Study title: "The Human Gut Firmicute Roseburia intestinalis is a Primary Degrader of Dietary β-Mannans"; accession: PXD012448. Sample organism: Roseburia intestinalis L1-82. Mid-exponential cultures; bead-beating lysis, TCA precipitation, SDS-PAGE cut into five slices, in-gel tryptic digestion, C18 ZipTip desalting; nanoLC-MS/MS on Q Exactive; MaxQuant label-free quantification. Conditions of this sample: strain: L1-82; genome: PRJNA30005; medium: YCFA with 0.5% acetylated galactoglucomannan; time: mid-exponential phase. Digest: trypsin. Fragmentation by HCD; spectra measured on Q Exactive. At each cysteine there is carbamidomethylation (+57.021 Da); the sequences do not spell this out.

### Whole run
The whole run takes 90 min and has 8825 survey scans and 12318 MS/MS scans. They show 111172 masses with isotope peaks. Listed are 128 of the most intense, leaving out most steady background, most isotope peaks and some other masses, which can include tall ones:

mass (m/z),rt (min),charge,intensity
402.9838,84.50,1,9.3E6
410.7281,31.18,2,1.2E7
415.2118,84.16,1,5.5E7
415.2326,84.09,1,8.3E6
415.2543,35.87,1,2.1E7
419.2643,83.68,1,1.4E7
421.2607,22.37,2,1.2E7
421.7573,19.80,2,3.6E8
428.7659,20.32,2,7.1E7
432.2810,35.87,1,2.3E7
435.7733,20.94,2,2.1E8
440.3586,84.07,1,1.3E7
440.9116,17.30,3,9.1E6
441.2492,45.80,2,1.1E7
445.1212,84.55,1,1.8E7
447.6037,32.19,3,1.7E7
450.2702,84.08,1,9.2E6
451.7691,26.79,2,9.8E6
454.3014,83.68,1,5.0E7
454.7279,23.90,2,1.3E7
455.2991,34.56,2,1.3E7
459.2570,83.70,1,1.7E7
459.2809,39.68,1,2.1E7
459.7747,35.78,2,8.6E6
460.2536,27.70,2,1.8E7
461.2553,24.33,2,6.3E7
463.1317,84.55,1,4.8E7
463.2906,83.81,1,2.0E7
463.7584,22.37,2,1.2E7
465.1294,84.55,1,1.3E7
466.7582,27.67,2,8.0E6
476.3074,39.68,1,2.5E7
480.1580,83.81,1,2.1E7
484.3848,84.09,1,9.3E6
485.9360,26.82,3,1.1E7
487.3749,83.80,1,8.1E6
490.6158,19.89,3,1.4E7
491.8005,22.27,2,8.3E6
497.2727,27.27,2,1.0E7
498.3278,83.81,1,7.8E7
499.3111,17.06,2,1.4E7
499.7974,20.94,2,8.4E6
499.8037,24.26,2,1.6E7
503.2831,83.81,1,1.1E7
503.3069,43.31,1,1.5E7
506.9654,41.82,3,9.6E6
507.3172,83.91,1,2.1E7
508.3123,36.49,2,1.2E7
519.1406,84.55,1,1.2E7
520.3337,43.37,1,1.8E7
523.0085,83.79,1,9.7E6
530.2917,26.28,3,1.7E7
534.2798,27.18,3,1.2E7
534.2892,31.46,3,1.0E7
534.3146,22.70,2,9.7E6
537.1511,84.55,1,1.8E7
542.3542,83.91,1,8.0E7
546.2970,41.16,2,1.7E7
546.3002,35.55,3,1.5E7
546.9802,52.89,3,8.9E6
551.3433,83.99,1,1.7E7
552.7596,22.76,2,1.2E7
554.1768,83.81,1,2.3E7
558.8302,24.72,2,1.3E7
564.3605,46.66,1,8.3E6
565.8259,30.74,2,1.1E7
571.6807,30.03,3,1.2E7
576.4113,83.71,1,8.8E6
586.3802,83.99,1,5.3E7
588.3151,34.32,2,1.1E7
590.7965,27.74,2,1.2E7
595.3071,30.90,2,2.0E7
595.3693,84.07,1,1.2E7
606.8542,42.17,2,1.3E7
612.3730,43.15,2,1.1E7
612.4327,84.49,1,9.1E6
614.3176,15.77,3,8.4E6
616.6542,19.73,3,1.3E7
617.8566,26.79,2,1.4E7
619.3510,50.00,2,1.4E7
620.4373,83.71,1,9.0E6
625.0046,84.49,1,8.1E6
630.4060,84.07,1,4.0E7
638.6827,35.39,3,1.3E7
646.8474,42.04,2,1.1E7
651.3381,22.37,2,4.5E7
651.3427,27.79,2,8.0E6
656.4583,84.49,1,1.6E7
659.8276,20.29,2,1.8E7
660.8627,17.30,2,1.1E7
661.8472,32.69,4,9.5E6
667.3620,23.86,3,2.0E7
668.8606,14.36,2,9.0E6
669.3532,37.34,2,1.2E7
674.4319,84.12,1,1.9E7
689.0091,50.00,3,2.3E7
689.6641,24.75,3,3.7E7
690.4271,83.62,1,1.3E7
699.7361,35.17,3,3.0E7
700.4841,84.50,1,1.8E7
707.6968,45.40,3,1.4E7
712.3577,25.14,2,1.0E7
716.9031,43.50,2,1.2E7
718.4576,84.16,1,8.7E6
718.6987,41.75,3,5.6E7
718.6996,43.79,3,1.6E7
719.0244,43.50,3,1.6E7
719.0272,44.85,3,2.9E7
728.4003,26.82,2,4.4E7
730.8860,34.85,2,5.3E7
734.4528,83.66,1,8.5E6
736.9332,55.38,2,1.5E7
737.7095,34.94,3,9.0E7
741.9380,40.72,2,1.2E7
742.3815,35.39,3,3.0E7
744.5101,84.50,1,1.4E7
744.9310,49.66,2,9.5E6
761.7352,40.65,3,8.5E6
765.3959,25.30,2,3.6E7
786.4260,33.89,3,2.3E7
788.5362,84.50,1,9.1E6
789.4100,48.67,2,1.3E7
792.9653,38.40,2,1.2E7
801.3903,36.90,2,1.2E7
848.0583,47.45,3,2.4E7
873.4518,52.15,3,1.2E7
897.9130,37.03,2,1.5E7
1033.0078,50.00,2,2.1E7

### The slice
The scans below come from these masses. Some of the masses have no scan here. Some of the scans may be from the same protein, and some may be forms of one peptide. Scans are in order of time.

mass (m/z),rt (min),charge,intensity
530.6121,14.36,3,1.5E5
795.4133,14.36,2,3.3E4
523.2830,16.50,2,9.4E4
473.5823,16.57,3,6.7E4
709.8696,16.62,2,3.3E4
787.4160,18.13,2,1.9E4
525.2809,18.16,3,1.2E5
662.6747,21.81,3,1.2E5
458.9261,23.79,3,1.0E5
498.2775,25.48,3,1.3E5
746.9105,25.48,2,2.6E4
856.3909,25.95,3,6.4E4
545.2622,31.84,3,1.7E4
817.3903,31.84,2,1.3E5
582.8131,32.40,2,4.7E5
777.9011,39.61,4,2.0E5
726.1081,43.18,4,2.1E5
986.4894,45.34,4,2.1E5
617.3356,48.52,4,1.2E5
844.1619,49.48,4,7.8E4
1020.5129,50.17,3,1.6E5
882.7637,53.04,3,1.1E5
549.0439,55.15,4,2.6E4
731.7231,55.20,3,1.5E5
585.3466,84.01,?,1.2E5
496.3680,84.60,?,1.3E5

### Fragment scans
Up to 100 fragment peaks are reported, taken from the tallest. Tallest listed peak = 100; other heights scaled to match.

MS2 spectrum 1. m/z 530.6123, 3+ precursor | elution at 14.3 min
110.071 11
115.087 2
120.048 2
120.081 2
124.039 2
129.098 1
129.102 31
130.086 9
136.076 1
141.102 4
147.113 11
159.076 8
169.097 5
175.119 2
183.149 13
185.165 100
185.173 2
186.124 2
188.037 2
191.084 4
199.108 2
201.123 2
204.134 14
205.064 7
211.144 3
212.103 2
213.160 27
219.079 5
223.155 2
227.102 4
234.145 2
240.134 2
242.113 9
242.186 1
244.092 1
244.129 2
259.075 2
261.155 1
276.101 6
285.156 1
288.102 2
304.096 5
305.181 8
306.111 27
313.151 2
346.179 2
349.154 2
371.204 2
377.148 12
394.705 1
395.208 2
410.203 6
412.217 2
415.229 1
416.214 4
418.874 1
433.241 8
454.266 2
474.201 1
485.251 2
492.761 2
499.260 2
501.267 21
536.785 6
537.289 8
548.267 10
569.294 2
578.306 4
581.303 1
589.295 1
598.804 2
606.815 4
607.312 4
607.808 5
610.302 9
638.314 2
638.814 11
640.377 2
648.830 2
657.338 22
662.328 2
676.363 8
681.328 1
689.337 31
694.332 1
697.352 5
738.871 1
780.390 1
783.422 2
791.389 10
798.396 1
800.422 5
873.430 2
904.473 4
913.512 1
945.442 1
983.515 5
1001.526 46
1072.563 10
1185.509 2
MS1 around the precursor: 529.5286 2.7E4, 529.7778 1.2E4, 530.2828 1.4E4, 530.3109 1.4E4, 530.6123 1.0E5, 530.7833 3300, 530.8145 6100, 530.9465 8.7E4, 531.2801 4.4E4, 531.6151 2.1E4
Sequence: LVTGM[Oxidation]APIDKDQTGK (confident, 99%)
Peak identities: a2 = 185.165, y9 = 1001.526, y1-H2O = 129.102, y13^2 = 689.337, internal TGM[Oxidation] = 306.111, b2 = 213.160, y13-CH4SO^2 = 657.338, y9^2 = 501.267, y2 = 204.134, internal PI-CO = 183.149, internal TGM[Oxidation]A = 377.148, y12^2 = 638.814, y1 = 147.113, y10 = 1072.563, y7 = 791.389, y5 = 548.267, y11^2 = 610.302, y1-NH3 = 130.086, y3 = 305.181, internal TG = 159.076, y6 = 676.363, y10^2 M+1 = 537.289, y4 = 433.241, internal GM[Oxidation] = 205.064, y10^2 = 536.785, internal GM[Oxidation]A = 276.101, y12-CH4SO^2 M+2 = 607.808, internal PIDKDQ = 697.352, internal M[Oxidation]A = 219.079, internal AP = 169.097, y9-H2O = 983.515, y11-CH4SO^2 = 578.306, y8 = 904.473, internal M[Oxidation]A-CO = 191.084, internal AP-CO = 141.102, y12-CH4SO^2 M+1 = 607.312, y4-NH3 = 416.214, y12-CH4SO^2 = 606.815, internal PI = 211.144, y2-H2O = 186.124, internal PIDKD = 569.294, b5-CH4SO = 454.266, internal VT = 201.123, internal DK = 244.129, internal TGM[Oxidation]-H2O = 288.102, y4-H2O = 415.229, internal DQ = 244.092, y14^2 = 738.871

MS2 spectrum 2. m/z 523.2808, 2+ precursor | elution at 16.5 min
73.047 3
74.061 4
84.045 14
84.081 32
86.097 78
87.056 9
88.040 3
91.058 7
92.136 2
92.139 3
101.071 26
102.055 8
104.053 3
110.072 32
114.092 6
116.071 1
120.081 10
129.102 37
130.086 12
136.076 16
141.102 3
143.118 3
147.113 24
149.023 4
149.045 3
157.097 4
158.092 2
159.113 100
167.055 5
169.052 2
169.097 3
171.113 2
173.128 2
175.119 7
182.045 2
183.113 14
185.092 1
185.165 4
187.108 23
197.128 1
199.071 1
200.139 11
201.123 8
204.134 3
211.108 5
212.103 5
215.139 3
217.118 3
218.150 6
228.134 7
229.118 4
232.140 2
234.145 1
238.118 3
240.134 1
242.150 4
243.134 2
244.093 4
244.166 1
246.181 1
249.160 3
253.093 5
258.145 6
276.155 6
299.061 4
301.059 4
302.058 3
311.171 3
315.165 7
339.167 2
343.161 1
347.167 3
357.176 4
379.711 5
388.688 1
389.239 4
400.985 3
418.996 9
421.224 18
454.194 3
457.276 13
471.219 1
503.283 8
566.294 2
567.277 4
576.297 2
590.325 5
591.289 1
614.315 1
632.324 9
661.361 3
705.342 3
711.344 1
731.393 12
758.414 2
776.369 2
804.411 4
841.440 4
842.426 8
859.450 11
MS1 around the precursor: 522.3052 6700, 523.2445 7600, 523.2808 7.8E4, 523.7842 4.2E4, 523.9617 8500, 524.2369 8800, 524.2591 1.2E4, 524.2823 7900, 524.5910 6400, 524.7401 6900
Sequence: SVQVENLEK (confident, 99%)
Peak identities: a2 = 159.113, immonium L/I = 86.097, y1-H2O = 129.102, immonium K-NH3 = 84.081, immonium Q = 101.071, y1 = 147.113, b2 = 187.108, y7-H2O^2 = 421.224, immonium E-H2O = 84.045, y6 = 731.393, y1-NH3 = 130.086, y7 = 859.450, internal VQ-CO = 200.139, y5 = 632.324, immonium N = 87.056, y7-NH3 = 842.426, internal VE-CO = 201.123, immonium E = 102.055, y4 = 503.283, internal VQ = 228.134, b3 = 315.165, y2 = 276.155, y2-H2O = 258.145, internal VE-H2O = 211.108, internal QVE = 357.176, internal EN = 244.093, y7-H2O = 841.440, y3 = 389.239, internal VE = 229.118, b2-H2O = 169.097, internal LE-CO = 215.139, internal QVE-H2O = 339.167, internal LE = 243.134, internal VEN = 343.161, y5-H2O = 614.315, internal QVEN = 471.219

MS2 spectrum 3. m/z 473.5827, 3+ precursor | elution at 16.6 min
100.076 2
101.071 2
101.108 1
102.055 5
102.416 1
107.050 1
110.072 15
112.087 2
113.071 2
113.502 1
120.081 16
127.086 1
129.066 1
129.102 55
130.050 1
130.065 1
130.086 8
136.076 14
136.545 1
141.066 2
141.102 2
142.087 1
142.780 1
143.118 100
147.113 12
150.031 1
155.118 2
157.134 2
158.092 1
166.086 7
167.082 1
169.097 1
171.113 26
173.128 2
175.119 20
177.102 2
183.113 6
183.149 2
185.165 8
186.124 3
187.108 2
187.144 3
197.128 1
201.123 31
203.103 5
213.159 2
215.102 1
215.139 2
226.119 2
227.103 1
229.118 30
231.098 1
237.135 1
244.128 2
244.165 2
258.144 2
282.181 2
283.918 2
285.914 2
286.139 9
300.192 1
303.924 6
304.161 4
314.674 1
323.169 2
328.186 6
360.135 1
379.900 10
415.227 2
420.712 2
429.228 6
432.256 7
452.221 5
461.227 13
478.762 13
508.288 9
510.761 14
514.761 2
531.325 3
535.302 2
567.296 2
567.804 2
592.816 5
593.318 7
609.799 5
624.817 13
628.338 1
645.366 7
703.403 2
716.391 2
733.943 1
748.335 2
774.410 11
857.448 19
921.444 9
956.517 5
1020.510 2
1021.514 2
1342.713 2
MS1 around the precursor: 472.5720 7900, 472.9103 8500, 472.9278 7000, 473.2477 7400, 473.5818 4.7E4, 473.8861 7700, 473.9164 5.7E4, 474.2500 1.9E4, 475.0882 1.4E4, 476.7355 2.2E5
Sequence: AVDLVM[Oxidation]ENVKER (confident, 99%)
Peak identities: a2 = 143.118, b2 = 171.113, y1 = 175.119, y7-CH4SO = 857.448, y8^2 = 510.761, y10^2 = 624.817, y7^2 = 461.227, y8-CH4SO^2 = 478.762, y6 = 774.410, y7 = 921.444, b3 = 286.139, y5 = 645.366, y10-CH4SO^2 M+1 = 593.318, y3 = 432.256, internal VDL = 328.186, y7-CH4SO^2 = 429.228, immonium E = 102.055, y10-CH4SO^2 = 592.816, y7-H2O^2 = 452.221, y8-CH4SO = 956.517, y2 = 304.161, y4 = 531.325, y8 M+1 = 1021.514, y8 = 1020.510, a3 = 258.144, immonium R-NH3 = 112.087, y3-NH3 = 415.227, y5-NH3 = 628.338, immonium K = 101.108, y5-NH3^2 = 314.674, y1-NH3 = 158.092

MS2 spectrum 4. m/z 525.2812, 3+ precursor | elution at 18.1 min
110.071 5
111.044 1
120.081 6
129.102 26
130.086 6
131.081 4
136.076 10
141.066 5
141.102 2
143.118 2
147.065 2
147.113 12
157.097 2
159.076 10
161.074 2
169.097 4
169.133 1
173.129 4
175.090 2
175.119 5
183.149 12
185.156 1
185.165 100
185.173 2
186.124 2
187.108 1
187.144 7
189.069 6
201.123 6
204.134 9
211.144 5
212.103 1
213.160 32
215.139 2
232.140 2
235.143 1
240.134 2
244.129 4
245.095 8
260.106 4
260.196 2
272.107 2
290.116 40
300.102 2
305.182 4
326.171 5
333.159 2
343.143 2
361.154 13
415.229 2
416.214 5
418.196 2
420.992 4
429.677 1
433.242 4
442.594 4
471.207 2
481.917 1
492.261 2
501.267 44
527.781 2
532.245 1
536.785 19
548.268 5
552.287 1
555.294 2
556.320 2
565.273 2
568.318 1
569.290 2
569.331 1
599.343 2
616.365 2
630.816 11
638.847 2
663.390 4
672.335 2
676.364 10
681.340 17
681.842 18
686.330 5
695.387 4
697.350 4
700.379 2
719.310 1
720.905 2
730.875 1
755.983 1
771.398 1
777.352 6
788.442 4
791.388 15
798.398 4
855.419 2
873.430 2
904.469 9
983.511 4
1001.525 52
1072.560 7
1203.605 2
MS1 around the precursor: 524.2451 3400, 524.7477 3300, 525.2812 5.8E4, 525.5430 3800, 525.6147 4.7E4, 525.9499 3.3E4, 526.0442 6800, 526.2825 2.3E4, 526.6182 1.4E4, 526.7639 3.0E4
Compared with scan 1, the neutral mass is about 15.99 Da lighter. The peaks in common include scan 1's y5, y6, y7, y8, y9, y9^2, y10 and y10^2. Moved by the same mass, divided by the ion's charge: that scan's y12^2 to 630.816, y13^2 to 681.340, y14^2 to 730.875.
Sequence: LVTGMAPIDKDQTGK (confident, 99%)
Peak identities: a2 = 185.165, y9 = 1001.525, y9^2 = 501.267, internal TGM = 290.116, b2 = 213.160, y1-H2O = 129.102, y10^2 = 536.785, y13^2 M+1 = 681.842, y13^2 = 681.340, y7 = 791.388, internal TGMA = 361.154, internal PI-CO = 183.149, y1 = 147.113, y12^2 = 630.816, internal TG = 159.076, y6 = 676.364, y8 = 904.469, y2 = 204.134, y10 = 1072.560, y1-NH3 = 130.086, internal GM = 189.069, internal VT = 201.123, y5 = 548.268, internal PI = 211.144, internal TG-H2O = 141.066, y4-NH3 = 416.214, internal PID = 326.171, internal AP = 169.097, internal GMA = 260.106, y3 = 305.182, y9-H2O = 983.511, internal PIDKDQ = 697.350, internal VT-CO = 173.129, y4 = 433.242, internal DK = 244.129, internal TG-CO = 131.081, y2-H2O = 186.124, internal PIDKD = 569.290, internal AP-CO = 141.102, internal TGM-H2O = 272.107, b6-H2O = 555.294, y13-H2O^2 = 672.335, y11 = 1203.605, internal GM-CO = 161.074, y4-H2O = 415.229, y9-H2O^2 = 492.261, y10-H2O^2 = 527.781, y2-NH3 = 187.108, y14^2 = 730.875

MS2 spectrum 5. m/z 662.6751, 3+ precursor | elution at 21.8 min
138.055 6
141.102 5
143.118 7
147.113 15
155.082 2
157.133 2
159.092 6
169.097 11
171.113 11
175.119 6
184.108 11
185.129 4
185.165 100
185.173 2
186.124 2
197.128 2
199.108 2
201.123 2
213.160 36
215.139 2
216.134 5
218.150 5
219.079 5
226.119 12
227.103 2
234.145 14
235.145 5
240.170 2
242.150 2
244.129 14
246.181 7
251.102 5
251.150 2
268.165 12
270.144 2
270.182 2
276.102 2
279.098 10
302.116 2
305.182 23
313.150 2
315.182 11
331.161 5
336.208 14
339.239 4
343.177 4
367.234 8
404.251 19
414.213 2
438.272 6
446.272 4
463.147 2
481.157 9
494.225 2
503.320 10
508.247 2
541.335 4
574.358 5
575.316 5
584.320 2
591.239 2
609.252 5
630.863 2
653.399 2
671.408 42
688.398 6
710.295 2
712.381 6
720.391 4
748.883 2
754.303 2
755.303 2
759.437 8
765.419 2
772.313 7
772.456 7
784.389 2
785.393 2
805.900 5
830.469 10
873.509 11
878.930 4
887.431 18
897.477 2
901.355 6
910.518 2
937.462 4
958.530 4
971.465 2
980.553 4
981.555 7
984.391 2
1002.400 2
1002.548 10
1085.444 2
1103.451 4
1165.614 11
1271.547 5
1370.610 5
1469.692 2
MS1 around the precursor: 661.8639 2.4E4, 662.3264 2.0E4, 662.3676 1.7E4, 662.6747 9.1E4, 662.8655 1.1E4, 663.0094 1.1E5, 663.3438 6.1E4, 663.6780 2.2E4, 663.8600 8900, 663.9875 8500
Sequence: IVYDSDKYETTPAVVASK (confident, 99%)
Peak identities: a2 = 185.165, y7 = 671.408, b2 = 213.160, y3 = 305.182, y4 = 404.251, y16^2 = 887.431, y1 = 147.113, y2 = 234.145, internal DK = 244.129, y7^2 = 336.208, internal PAV = 268.165, internal PA = 169.097, y11 = 1165.614, y9 = 873.509, internal AV = 171.113, y10 = 1002.548, y5 = 503.320, internal YD = 279.098, internal YDSD = 481.157, internal PAVV = 367.234, y8 = 772.456, internal AV-CO = 143.118, internal PAVVA = 438.272, internal SDK = 331.161, internal PA-CO = 141.102, y2-H2O = 216.134, internal YD-CO = 251.102, y6 = 574.358, y15^2 = 805.900, internal SDK-H2O = 313.150, internal AVV = 270.182, internal SDKY = 494.225, y7-H2O = 653.399, internal TP = 199.108, internal TPA = 270.144
Another precursor seems to contribute: LADKIYLM[Oxidation]DVK/2 at m/z 662.86, with b2 = 185.129, y2 = 246.181, y4 = 508.247, b5 = 541.335, y6 = 784.389, y7 = 897.477

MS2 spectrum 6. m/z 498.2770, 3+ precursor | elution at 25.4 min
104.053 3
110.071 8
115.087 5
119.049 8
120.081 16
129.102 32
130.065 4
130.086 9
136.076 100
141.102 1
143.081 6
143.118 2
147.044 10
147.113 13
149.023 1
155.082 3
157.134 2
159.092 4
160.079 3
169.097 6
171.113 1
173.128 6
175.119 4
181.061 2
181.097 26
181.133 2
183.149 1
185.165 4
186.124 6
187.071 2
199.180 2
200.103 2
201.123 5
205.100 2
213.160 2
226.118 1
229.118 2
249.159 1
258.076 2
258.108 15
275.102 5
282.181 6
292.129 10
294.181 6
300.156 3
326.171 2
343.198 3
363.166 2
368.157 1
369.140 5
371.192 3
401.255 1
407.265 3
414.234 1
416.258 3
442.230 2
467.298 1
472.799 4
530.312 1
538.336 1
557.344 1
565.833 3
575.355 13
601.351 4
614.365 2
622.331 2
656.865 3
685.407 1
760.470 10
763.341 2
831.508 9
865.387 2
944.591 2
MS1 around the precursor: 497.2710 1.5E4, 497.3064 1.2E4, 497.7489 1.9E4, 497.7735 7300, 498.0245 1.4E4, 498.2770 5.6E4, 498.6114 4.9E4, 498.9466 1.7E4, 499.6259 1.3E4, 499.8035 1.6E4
Sequence: YQAADLAGKPALFK (confident, 99%)
Peak identities: immonium Y = 136.076, y1-H2O = 129.102, immonium F = 120.081, internal AAD = 258.108, y5 = 575.355, y1 = 147.113, y7 = 760.470, b2 = 292.129, y8 = 831.508, y1-NH3 = 130.086, internal AA = 143.081, internal PA = 169.097, internal PAL = 282.181, internal GK = 186.124, y2 = 294.181, internal DL-CO = 201.123, internal AA-CO = 115.087, b2-NH3 = 275.102, y9^2 = 472.799, y12^2 = 601.351, y13-NH3^2 = 656.865, internal ADL = 300.156, y8^2 = 416.258, internal AADL = 371.192, y3 = 407.265, y11^2 = 565.833, internal QA = 200.103, internal AD = 187.071, internal DL = 229.118, b3 = 363.166, y9 = 944.591, y10^2 = 530.312, internal PA-CO = 141.102

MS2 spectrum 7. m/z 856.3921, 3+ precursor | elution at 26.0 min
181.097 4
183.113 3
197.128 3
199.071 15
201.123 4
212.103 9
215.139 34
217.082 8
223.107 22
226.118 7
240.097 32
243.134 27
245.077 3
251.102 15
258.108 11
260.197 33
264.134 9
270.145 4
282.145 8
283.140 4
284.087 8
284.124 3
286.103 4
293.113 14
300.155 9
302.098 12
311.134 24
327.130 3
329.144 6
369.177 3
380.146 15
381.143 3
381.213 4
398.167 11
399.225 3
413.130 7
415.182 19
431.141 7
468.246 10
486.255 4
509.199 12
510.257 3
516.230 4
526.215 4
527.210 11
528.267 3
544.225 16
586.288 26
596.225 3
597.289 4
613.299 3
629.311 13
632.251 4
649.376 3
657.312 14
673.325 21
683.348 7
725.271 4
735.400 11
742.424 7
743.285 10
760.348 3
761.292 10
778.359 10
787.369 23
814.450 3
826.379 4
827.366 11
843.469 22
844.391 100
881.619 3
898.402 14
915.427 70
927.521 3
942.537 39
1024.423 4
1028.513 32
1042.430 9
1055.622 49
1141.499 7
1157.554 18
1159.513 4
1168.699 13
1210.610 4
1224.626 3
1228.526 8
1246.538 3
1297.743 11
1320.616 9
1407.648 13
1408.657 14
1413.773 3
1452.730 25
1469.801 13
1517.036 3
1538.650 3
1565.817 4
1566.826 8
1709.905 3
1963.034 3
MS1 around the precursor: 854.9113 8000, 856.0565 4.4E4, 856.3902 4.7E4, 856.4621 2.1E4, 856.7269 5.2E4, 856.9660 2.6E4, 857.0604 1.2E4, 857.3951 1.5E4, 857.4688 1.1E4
Sequence: none found

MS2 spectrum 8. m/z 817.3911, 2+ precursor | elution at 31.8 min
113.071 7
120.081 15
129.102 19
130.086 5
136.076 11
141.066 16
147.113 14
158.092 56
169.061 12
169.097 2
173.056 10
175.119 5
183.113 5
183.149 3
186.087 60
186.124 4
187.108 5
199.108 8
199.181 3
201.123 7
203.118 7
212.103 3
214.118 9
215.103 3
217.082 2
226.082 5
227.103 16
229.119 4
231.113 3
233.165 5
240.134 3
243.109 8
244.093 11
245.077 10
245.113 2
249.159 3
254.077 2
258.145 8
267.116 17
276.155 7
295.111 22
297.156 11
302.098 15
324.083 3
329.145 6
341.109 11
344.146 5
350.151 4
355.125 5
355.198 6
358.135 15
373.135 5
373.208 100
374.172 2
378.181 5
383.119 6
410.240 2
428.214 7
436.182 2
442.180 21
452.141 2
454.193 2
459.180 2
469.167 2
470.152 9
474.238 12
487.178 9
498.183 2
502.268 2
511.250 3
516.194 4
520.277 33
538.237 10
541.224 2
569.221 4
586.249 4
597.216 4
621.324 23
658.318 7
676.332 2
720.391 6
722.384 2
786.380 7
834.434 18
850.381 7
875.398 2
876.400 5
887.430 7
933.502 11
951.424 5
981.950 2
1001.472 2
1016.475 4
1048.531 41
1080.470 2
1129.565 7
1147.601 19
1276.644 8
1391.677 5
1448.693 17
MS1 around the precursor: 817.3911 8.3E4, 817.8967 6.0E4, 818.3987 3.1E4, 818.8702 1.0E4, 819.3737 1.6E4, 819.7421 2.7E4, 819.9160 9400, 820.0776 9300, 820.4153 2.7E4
Sequence: NAGDEVDVNVTFPEK (confident, 99%)
Peak identities: y3 = 373.208, b2 = 186.087, a2 = 158.092, y9 = 1048.531, y4 = 520.277, y5 = 621.324, y10 = 1147.601, y1-H2O = 129.102, y7 = 834.434, y13 = 1448.693, internal PE = 227.103, internal GDE = 302.098, b4 = 358.135, immonium F = 120.081, y1 = 147.113, b2-NH3 = 169.061, b4-NH3 = 341.109, y8 = 933.502, internal AGD = 244.093, internal GD = 173.056, internal DE = 245.077, b5 = 487.178, internal VN = 214.118, b5-NH3 = 470.152, internal PE-CO = 199.108, y2-H2O = 258.145, b3 = 243.109, y11 = 1276.644, internal VT = 201.123, y2 = 276.155, internal VDVN = 428.214, internal DVN = 329.145, y6 = 720.391, y3-H2O = 355.198, internal DEV = 344.146, y1-NH3 = 130.086, b3-NH3 = 226.082, y12 = 1391.677, internal VT-H2O = 183.113, internal VD-CO = 187.108, internal AGDE = 373.135, internal VN-CO = 186.124, internal EV = 229.119, b6-NH3 = 569.221, b6 = 586.249, internal VD = 215.103, b5-H2O = 469.167, internal FPE = 374.172, internal DE-CO = 217.082, a5 = 459.180, y4-H2O = 502.268

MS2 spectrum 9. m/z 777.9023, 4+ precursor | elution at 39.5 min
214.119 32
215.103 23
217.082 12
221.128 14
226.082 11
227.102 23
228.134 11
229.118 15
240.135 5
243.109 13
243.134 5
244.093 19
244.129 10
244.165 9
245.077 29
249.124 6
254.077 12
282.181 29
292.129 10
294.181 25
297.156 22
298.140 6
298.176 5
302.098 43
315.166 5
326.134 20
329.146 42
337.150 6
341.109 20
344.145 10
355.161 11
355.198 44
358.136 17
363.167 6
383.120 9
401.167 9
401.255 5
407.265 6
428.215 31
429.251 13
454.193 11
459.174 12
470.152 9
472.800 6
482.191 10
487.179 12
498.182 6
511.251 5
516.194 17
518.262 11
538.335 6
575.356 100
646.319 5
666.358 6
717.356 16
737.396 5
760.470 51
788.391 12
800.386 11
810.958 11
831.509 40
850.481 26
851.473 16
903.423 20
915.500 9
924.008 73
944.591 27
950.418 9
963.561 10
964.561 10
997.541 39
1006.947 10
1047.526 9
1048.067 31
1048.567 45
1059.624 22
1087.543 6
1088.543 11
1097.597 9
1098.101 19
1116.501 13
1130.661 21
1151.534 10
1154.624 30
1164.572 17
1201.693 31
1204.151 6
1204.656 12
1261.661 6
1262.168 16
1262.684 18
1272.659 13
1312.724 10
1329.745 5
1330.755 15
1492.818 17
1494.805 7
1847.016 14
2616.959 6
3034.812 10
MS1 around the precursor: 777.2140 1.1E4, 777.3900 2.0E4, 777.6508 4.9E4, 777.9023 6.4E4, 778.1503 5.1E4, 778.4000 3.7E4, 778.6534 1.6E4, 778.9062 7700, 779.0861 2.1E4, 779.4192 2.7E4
Sequence: NAGDEVDVNVTFPEKYQAADLAGKPALFK with an M+1 precursor (confident, 99%)
Peak identities: y5 = 575.356, y17^2 = 924.008, y7 = 760.470, y19^2 M+1 = 1048.567, internal PEK = 355.198, internal GDE = 302.098, internal DVN = 329.146, y8 = 831.509, y18^2 = 997.541, internal VDVN = 428.215, y19^2 = 1048.067, y12 = 1201.693, y21^2 = 1154.624, internal PAL = 282.181, y9 = 944.591, y2 = 294.181, internal NVT-H2O = 297.156, y10 = 1059.624, y11 = 1130.661, b4-NH3 = 341.109, internal DEV-H2O = 326.134, y20^2 M+1 = 1098.101, internal AGD = 244.093, y14 = 1492.818, b4 = 358.136, internal PEKYQA = 717.356, y23^2 M+1 = 1262.168, y13 M+1 = 1330.755, y17 = 1847.016, b3 = 243.109, internal PALF = 429.251, internal DEVD = 459.174, b5 = 487.179, y22^2 M+1 = 1204.656, y15^2 = 810.958, b3-NH3 = 226.082, internal PEKY = 518.262, internal DEV = 344.145, y13-NH3 = 1312.724, b5-NH3 = 470.152, y20^2 = 1097.597, internal GDEV = 401.167, y17-NH3^2 = 915.500, internal YQA = 363.167, y23^2 = 1261.661, y22^2 = 1204.151, y9^2 = 472.800, y3 = 407.265, y13 = 1329.745, internal PEKYQ = 646.319, internal NVT = 315.166

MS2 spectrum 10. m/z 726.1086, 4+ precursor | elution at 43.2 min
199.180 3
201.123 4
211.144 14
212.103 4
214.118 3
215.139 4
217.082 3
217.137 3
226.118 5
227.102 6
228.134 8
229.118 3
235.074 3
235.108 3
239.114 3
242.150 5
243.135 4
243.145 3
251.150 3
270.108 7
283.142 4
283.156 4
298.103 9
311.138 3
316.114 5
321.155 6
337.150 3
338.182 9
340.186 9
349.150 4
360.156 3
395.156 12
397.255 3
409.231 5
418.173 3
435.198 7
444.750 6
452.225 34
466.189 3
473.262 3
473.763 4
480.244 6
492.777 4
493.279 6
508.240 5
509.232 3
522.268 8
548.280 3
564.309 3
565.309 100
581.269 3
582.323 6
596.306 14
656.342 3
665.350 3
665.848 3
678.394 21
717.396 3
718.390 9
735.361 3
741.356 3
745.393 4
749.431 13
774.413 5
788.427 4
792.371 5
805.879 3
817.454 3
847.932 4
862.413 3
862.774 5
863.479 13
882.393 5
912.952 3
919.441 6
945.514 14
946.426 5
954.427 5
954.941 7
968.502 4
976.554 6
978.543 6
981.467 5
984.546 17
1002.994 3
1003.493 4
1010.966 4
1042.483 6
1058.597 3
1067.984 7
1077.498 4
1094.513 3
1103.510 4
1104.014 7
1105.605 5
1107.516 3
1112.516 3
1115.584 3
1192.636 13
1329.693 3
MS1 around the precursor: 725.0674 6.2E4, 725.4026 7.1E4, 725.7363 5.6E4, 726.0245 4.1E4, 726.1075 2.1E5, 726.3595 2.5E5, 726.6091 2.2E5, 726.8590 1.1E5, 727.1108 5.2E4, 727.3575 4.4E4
Sequence: EGEPLENKYFYTTHSELNAILNYR (confident, 99%)
Peak identities: y4 = 565.309, y3 = 452.225, y5 = 678.394, internal PL = 211.144, y7 = 863.479, y6 = 749.431, y10 = 1192.636, b4-H2O = 395.156, internal EPL = 340.186, y2 = 338.182, b3-H2O = 298.103, internal LN = 228.134, b18-H2O^2 = 1067.984, b19-NH3^2 = 1104.014, y3-NH3 = 435.198, y2-NH3 = 321.155, internal EP = 227.102, b9-H2O = 1042.483, internal PLENK = 582.323, y8 = 976.554, b5-H2O = 508.240, b3 = 316.114, y9 = 1105.605, b16-H2O^2 = 954.427, y21^3 = 862.774, y16^2 M+1 = 1003.493, b19-H2O^2 = 1103.510, y14^2 = 847.932, b17-H2O^2 = 1010.966, internal YF-CO = 283.142, internal LE-CO = 215.139, internal PLENKY = 745.393, y4^2 = 283.156, internal LE = 243.135, y4-NH3 = 548.280, y11^2 M+1 = 665.848, internal NK = 243.145, y11^2 = 665.350, y15-NH3^2 = 912.952, y16^2 = 1002.994, internal TH = 239.114, y11-H2O^2 = 656.342, b19^2 = 1112.516, internal SE = 217.082, internal YF = 311.138, y11 = 1329.693

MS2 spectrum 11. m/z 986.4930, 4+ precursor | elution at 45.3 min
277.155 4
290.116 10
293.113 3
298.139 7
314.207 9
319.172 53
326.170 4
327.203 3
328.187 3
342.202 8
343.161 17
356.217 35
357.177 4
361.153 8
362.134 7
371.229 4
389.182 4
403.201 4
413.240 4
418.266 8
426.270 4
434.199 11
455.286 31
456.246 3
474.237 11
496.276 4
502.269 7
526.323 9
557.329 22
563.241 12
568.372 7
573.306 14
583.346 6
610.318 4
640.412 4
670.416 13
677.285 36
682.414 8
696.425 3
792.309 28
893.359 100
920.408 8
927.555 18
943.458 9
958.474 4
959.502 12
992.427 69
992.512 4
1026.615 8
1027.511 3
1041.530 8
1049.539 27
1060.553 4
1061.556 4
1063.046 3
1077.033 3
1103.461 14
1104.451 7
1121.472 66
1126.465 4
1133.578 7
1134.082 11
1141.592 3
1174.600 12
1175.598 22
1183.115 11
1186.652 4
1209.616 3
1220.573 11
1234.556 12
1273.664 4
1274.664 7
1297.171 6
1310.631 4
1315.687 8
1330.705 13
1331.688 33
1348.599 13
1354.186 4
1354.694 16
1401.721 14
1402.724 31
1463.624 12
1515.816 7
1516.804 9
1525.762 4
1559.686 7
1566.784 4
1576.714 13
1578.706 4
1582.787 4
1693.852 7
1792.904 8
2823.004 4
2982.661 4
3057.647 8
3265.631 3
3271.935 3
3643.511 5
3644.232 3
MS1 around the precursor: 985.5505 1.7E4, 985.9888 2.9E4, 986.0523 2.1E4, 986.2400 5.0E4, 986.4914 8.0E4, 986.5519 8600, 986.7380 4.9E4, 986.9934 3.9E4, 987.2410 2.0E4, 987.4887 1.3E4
Sequence: LVTGMAPIDKDQTGKWIENPAVLDNLEVTDNEDGSR with an M+2 precursor (confident, 99%)
Peak identities: y8 = 893.359, y9 = 992.427, y10 = 1121.472, y3 = 319.172, y6 = 677.285, y7 = 792.309, b19^2 = 1049.539, internal LDN = 343.161, b25^2 M+1 = 1354.694, y10-H2O = 1103.461, b26-H2O^2 = 1401.721, b6 = 573.306, y12 = 1348.599, y14 = 1576.714, b22-NH3^2 = 1174.600, y11 = 1234.556, y13 = 1463.624, y5 = 563.241, b21^2 M+1 = 1134.082, y4 = 434.199, b22^2 = 1183.115, internal TGM = 290.116, b3 = 314.207, internal LEV = 342.202, internal TGMA = 361.153, y14-NH3 = 1559.686, b21^2 = 1133.578, y10-NH3 = 1104.451, b5 = 502.269, b24^2 = 1297.171, internal IEN = 357.177, internal PID = 326.170, b4 = 371.229, b25^2 = 1354.186, internal PAVLD = 496.276, internal PAVLDN = 610.318, b18^2 = 992.512, b11 = 1141.592, internal VLD = 328.187, internal LDNL = 456.246

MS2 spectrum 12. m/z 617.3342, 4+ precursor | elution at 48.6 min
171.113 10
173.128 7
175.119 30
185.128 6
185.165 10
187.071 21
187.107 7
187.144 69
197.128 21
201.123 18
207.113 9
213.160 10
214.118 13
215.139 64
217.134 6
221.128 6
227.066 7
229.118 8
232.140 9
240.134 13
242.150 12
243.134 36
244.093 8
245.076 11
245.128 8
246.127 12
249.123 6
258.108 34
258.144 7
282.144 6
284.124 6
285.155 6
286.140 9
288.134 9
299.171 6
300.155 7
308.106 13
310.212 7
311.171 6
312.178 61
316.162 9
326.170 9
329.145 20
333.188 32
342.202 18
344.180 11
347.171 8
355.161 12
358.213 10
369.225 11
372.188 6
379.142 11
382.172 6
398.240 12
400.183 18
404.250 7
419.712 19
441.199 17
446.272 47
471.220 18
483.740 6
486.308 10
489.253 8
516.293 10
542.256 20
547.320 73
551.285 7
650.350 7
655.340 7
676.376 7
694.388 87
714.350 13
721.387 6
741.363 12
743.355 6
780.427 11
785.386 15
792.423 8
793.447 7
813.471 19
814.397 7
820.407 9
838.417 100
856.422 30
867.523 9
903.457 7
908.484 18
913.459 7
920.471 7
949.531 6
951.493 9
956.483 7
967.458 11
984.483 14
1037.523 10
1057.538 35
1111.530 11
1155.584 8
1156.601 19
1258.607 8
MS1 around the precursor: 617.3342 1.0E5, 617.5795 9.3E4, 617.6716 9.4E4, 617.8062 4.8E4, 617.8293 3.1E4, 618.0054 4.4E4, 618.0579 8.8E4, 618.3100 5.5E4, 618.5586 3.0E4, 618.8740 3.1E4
Sequence: LTIEVAAEKVEDAIQAAYM[Oxidation]KEK (probable, 90%)
Peak identities: y7-H2O = 838.417, a2 = 187.144, b2 = 215.139, y7 = 856.422, b2-H2O = 197.128, y7-H2O^2 = 419.712, internal IEV = 342.202, y6 = 785.386, y8 = 984.483, y5 = 714.350, internal VAA = 242.150, y8-NH3 = 967.458, internal TIE = 344.180, internal TIE-H2O = 326.170, y7-CH4SO = 792.423, internal EVA = 300.155, y5-CH4SO = 650.350, y3 = 404.250, y4 = 551.285, b3-H2O = 310.212, y2-H2O = 258.144, internal EVA-H2O = 282.144, y6-CH4SO = 721.387, y8-H2O^2 = 483.740

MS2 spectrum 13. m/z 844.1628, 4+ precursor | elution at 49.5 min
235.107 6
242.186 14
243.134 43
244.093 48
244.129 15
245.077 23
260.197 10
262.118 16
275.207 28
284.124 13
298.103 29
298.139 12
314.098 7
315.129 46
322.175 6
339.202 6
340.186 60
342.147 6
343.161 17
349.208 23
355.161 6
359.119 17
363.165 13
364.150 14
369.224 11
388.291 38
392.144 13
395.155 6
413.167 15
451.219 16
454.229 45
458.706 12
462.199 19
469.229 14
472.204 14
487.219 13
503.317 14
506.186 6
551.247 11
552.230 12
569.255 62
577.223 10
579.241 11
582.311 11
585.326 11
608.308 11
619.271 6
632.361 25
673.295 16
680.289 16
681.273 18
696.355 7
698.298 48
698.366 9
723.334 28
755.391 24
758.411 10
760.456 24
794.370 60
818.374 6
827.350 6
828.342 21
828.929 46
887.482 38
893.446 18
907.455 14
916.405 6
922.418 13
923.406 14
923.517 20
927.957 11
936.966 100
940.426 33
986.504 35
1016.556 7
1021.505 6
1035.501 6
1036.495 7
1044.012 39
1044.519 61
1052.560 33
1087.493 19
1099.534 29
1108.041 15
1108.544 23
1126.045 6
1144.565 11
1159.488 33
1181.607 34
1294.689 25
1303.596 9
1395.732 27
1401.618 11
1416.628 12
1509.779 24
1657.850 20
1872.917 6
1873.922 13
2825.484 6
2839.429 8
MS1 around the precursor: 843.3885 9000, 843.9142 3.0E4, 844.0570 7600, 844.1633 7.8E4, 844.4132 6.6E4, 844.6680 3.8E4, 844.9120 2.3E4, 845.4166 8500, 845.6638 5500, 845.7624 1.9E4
Sequence: ELPELNDEFAQDVSEFNTLEEYKEDLKK with an M+1 precursor (confident, 99%)
Peak identities: y15^2 = 936.966, internal PELND = 569.255, y17^2 M+1 = 1044.519, b3 = 340.186, internal QD = 244.093, internal PELNDE = 698.298, y13^2 = 828.929, internal AQD = 315.129, internal PELN = 454.229, b2 = 243.134, y17^2 = 1044.012, y3 = 388.291, y16^2 = 986.504, y9 = 1181.607, y8 = 1052.560, b8 = 940.426, y18-NH3^2 = 1099.534, y2 = 275.207, y11 = 1395.732, y10 = 1294.689, y5 = 632.361, y12^2 = 755.391, y6 = 760.456, y12 = 1509.779, internal DE = 245.077, y18^2 M+1 = 1108.544, y7 = 923.517, internal FAQD = 462.199, b9 = 1087.493, y14^2 = 893.446, internal NDE = 359.119, internal LND = 343.161, internal FN = 262.118, b4-H2O = 451.219, y18^2 = 1108.041, b8-NH3 = 923.406, y4 = 503.317, b4 = 469.229, internal ELND = 472.204, internal SEF = 364.150, internal LK = 242.186, b8-H2O = 922.418, y15 M+1 = 1873.922, internal FNT = 363.165, internal DEF = 392.144, y15-H2O^2 = 927.957, b12 = 1401.618, b5 = 582.311, y11^2 = 698.366, b6 = 696.355, y17-NH3^2 = 1035.501, internal NDEF = 506.186, b3-H2O = 322.175, y15 = 1872.917

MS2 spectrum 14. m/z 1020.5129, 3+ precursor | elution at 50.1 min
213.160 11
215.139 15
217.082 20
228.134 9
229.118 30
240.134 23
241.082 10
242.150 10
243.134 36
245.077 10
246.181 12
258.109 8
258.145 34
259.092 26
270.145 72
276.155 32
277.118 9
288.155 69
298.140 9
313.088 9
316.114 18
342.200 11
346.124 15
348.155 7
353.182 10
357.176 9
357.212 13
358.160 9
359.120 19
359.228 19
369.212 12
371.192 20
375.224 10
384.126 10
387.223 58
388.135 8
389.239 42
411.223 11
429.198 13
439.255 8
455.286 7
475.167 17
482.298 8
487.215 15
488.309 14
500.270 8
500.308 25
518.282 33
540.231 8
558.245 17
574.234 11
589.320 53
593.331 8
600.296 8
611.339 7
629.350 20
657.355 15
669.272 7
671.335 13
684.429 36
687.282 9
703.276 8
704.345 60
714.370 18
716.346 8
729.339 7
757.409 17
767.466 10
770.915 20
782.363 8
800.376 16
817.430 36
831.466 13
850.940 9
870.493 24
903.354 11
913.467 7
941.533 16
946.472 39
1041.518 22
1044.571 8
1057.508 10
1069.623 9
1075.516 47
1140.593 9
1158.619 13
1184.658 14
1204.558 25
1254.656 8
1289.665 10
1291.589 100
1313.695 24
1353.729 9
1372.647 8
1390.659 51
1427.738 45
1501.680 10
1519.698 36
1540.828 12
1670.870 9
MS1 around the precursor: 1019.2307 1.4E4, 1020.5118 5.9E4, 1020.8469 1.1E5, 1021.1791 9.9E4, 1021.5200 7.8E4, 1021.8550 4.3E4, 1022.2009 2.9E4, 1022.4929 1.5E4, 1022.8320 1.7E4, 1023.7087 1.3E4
Sequence: SSLVLEQIAKDENIEVSEEEIDAEIEK (confident, 99%)
Peak identities: y11 = 1291.589, b3-H2O = 270.145, b3 = 288.155, y6 = 704.345, b4 = 387.223, y5 = 589.320, y12 = 1390.659, y9 = 1075.516, b13 = 1427.738, y3 = 389.239, y8 = 946.472, y7 = 817.430, y13 = 1519.698, internal LE = 243.134, y2-H2O = 258.145, y4 = 518.282, y2 = 276.155, internal EV = 229.118, internal EE = 259.092, b5 = 500.308, y10 = 1204.558, b8 = 870.493, b12 = 1313.695, b6 = 629.350, internal SE = 217.082, internal LEQ = 371.192, b14^2 = 770.915, internal DEN = 359.120, a4 = 359.228, internal DAE = 316.114, b13^2 = 714.370, internal SEEE = 475.167, b7 = 757.409, b9 = 941.533, internal LE-CO = 215.139, internal SEE = 346.124, internal KDEN = 487.215, b12^2 = 657.355, b11 = 1184.658, internal EIDA = 429.198, b4-H2O = 369.212, b14 = 1540.828, internal VLE = 342.200, internal LV = 213.160, internal EE-H2O = 241.082, internal DE = 245.077, y13-H2O = 1501.680, internal QI = 242.150, internal LEQ-H2O = 353.182, internal ENI = 357.176, internal EID = 358.160, b10 = 1069.623, internal NI = 228.134, internal EEE = 388.135, b5-H2O = 482.298, internal EQ = 258.109, y4-H2O = 500.270, y12-H2O = 1372.647, internal LVLE = 455.286, b6-H2O = 611.339

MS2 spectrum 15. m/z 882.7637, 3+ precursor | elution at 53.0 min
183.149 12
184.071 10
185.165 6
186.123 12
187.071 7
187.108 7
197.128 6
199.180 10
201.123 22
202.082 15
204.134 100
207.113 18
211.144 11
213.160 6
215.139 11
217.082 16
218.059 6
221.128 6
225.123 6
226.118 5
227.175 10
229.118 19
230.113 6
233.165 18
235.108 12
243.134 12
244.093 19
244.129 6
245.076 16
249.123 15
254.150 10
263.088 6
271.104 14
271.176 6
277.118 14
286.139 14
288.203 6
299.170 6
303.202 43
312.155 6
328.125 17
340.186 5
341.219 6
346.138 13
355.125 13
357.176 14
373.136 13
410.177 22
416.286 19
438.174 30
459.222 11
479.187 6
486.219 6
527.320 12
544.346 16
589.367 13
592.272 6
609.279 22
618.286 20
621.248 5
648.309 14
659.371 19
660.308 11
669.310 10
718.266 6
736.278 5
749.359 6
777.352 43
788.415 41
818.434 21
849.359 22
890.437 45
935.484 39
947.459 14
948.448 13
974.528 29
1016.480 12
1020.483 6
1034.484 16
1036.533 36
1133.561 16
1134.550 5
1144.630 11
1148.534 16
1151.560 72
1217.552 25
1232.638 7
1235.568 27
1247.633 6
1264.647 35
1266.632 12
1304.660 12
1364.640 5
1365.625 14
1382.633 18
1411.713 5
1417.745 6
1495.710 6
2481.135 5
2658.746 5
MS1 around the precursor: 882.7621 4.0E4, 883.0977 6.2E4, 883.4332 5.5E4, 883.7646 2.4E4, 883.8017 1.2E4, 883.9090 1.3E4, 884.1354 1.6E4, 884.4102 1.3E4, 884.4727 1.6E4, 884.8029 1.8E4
Sequence: GENHPLEIGSNSFIDTFEDQLVGK (confident, 99%)
Peak identities: y2 = 204.134, y10 = 1151.560, b8 = 890.437, y3 = 303.202, b7 = 777.352, y7 = 788.415, y8 = 935.484, y9 = 1036.533, y11 = 1264.647, b4 = 438.174, b12 = 1235.568, b12-H2O = 1217.552, b12-H2O^2 = 609.279, internal ID-CO = 201.123, a4 = 410.177, b12^2 = 618.286, internal EN = 244.093, y4 = 416.286, internal ID = 229.118, y6 = 659.371, b13 = 1382.633, internal SF-CO = 207.113, b11 = 1148.534, internal DT = 217.082, internal ED = 245.076, y5 = 544.346, b10 = 1034.484, internal TF = 249.123, internal SN = 202.082, b9 = 947.459, internal DQL = 357.176, internal FE = 277.118, b6 = 648.309, internal GSNS = 346.138, internal EDQ-H2O = 355.125, internal EDQ = 373.136, b10-H2O = 1016.480, y2-H2O = 186.123, internal LE = 243.134, internal PL-CO = 183.149, internal SF = 235.108, y5-NH3 = 527.320, internal LE-CO = 215.139, internal PL = 211.144, internal SN-H2O = 184.071, y2-NH3 = 187.108, b2 = 187.071, internal LV = 213.160, internal EDQL = 486.219, a7 = 749.359, internal LV-CO = 185.165, internal QLV = 341.219, b14 = 1495.710, internal TF-CO = 221.128, internal LE-H2O = 225.123, y12 = 1411.713, internal PLE = 340.186

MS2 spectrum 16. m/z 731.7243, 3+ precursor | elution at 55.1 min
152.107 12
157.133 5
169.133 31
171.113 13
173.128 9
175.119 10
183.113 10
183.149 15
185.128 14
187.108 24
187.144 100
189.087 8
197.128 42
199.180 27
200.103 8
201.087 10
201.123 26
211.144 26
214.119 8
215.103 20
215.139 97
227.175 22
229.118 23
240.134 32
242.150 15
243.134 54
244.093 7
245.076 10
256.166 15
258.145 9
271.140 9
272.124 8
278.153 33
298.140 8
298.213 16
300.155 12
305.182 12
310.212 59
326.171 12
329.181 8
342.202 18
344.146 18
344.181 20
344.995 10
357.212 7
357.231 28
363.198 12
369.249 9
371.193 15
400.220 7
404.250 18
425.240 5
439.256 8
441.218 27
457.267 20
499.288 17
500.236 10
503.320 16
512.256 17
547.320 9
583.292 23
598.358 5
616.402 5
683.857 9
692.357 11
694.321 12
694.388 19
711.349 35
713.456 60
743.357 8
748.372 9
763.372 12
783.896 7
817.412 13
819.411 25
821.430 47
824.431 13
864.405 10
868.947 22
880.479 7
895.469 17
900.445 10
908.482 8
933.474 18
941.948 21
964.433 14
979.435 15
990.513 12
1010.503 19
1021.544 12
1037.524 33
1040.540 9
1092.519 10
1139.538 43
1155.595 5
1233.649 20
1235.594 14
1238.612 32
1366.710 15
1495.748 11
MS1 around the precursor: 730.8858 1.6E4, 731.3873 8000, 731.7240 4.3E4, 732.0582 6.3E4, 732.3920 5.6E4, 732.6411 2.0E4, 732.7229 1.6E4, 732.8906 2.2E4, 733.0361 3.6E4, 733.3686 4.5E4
Sequence: LTIEVAAEKVEDAIQAAYMK (confident, 99%)
Peak identities: a2 = 187.144, b2 = 215.139, b3-H2O = 310.212, y10 = 1139.538, b2-H2O = 197.128, y6 = 711.349, y2 = 278.153, y11 = 1238.612, y3 = 441.218, y15^2 = 819.411, y5 = 583.292, y16^2 = 868.947, internal TIE = 344.181, b4 = 457.267, y9 = 1010.503, internal IEV = 342.202, y17^2 = 933.474, internal VED = 344.146, y8 = 895.469, y4 = 512.256, internal VAA = 242.150, y12 = 1366.710, internal EVAA = 371.193, y7 = 824.431, y6-NH3 = 694.321, internal EVA = 300.155, internal TIE-H2O = 326.171, y13 = 1495.748, internal QAA = 271.140, y13^2 = 748.372, y12^2 = 683.857, y19^2 = 1040.540, internal AEK = 329.181, internal AAE = 272.124, b4-H2O = 439.256, internal EKV = 357.212, y14^2 = 783.896, internal AAEK = 400.220

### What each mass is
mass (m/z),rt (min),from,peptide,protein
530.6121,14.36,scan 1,LVTGM[Oxidation]APIDKDQTGK,"ABC transporter, substrate-binding protein, family 5 (C7G7D7)"
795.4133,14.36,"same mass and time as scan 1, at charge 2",LVTGM[Oxidation]APIDKDQTGK,"ABC transporter, substrate-binding protein, family 5 (C7G7D7)"
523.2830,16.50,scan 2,SVQVENLEK,tig
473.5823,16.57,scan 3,AVDLVM[Oxidation]ENVKER,tig
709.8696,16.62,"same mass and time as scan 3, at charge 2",AVDLVM[Oxidation]ENVKER,tig
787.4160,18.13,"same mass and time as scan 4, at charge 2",LVTGMAPIDKDQTGK,"ABC transporter, substrate-binding protein, family 5 (C7G7D7)"
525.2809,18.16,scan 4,LVTGMAPIDKDQTGK,"ABC transporter, substrate-binding protein, family 5 (C7G7D7)"
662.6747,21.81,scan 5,IVYDSDKYETTPAVVASK,Cytidine and deoxycytidylate deaminase zinc-binding region (C7G5G9)
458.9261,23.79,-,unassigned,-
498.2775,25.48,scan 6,YQAADLAGKPALFK,tig
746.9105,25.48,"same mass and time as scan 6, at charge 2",YQAADLAGKPALFK,tig
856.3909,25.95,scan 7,unassigned,-
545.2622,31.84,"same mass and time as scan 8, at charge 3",NAGDEVDVNVTFPEK,tig
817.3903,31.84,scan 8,NAGDEVDVNVTFPEK,tig
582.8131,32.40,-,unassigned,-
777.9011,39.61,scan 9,NAGDEVDVNVTFPEKYQAADLAGKPALFK with an M+1 precursor,tig
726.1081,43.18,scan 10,EGEPLENKYFYTTHSELNAILNYR,Cytidine and deoxycytidylate deaminase zinc-binding region (C7G5G9)
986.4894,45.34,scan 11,LVTGMAPIDKDQTGKWIENPAVLDNLEVTDNEDGSR with an M+2 precursor,"ABC transporter, substrate-binding protein, family 5 (C7G7D7)"
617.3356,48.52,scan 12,LTIEVAAEKVEDAIQAAYM[Oxidation]KEK,tig
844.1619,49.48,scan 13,ELPELNDEFAQDVSEFNTLEEYKEDLKK with an M+1 precursor,tig
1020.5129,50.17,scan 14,SSLVLEQIAKDENIEVSEEEIDAEIEK,tig
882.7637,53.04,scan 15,GENHPLEIGSNSFIDTFEDQLVGK,tig
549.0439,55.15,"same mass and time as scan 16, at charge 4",LTIEVAAEKVEDAIQAAYMK,tig
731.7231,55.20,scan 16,LTIEVAAEKVEDAIQAAYMK,tig
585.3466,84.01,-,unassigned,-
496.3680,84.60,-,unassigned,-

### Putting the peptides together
- Scans 1, 4 and 11: 2 peptides of ABC transporter, substrate-binding protein, family 5 (RIL182_03276, C7G7D7). These scans cover residues 93-128 of its 638 residues.
- Scans 2, 3, 6, 8, 9, 12, 13, 14, 15 and 16: 10 peptides of Trigger factor (tig, C7GE02). These scans cover residues 2-10, 15-36, 184-236, 246-273, 358-384 and 417-428 of its 447 residues.
- Scans 5 and 10: 2 peptides of Cytidine and deoxycytidylate deaminase zinc-binding region (ribD_2, C7G5G9). These scans cover residues 66-89 and 120-137 of its 161 residues.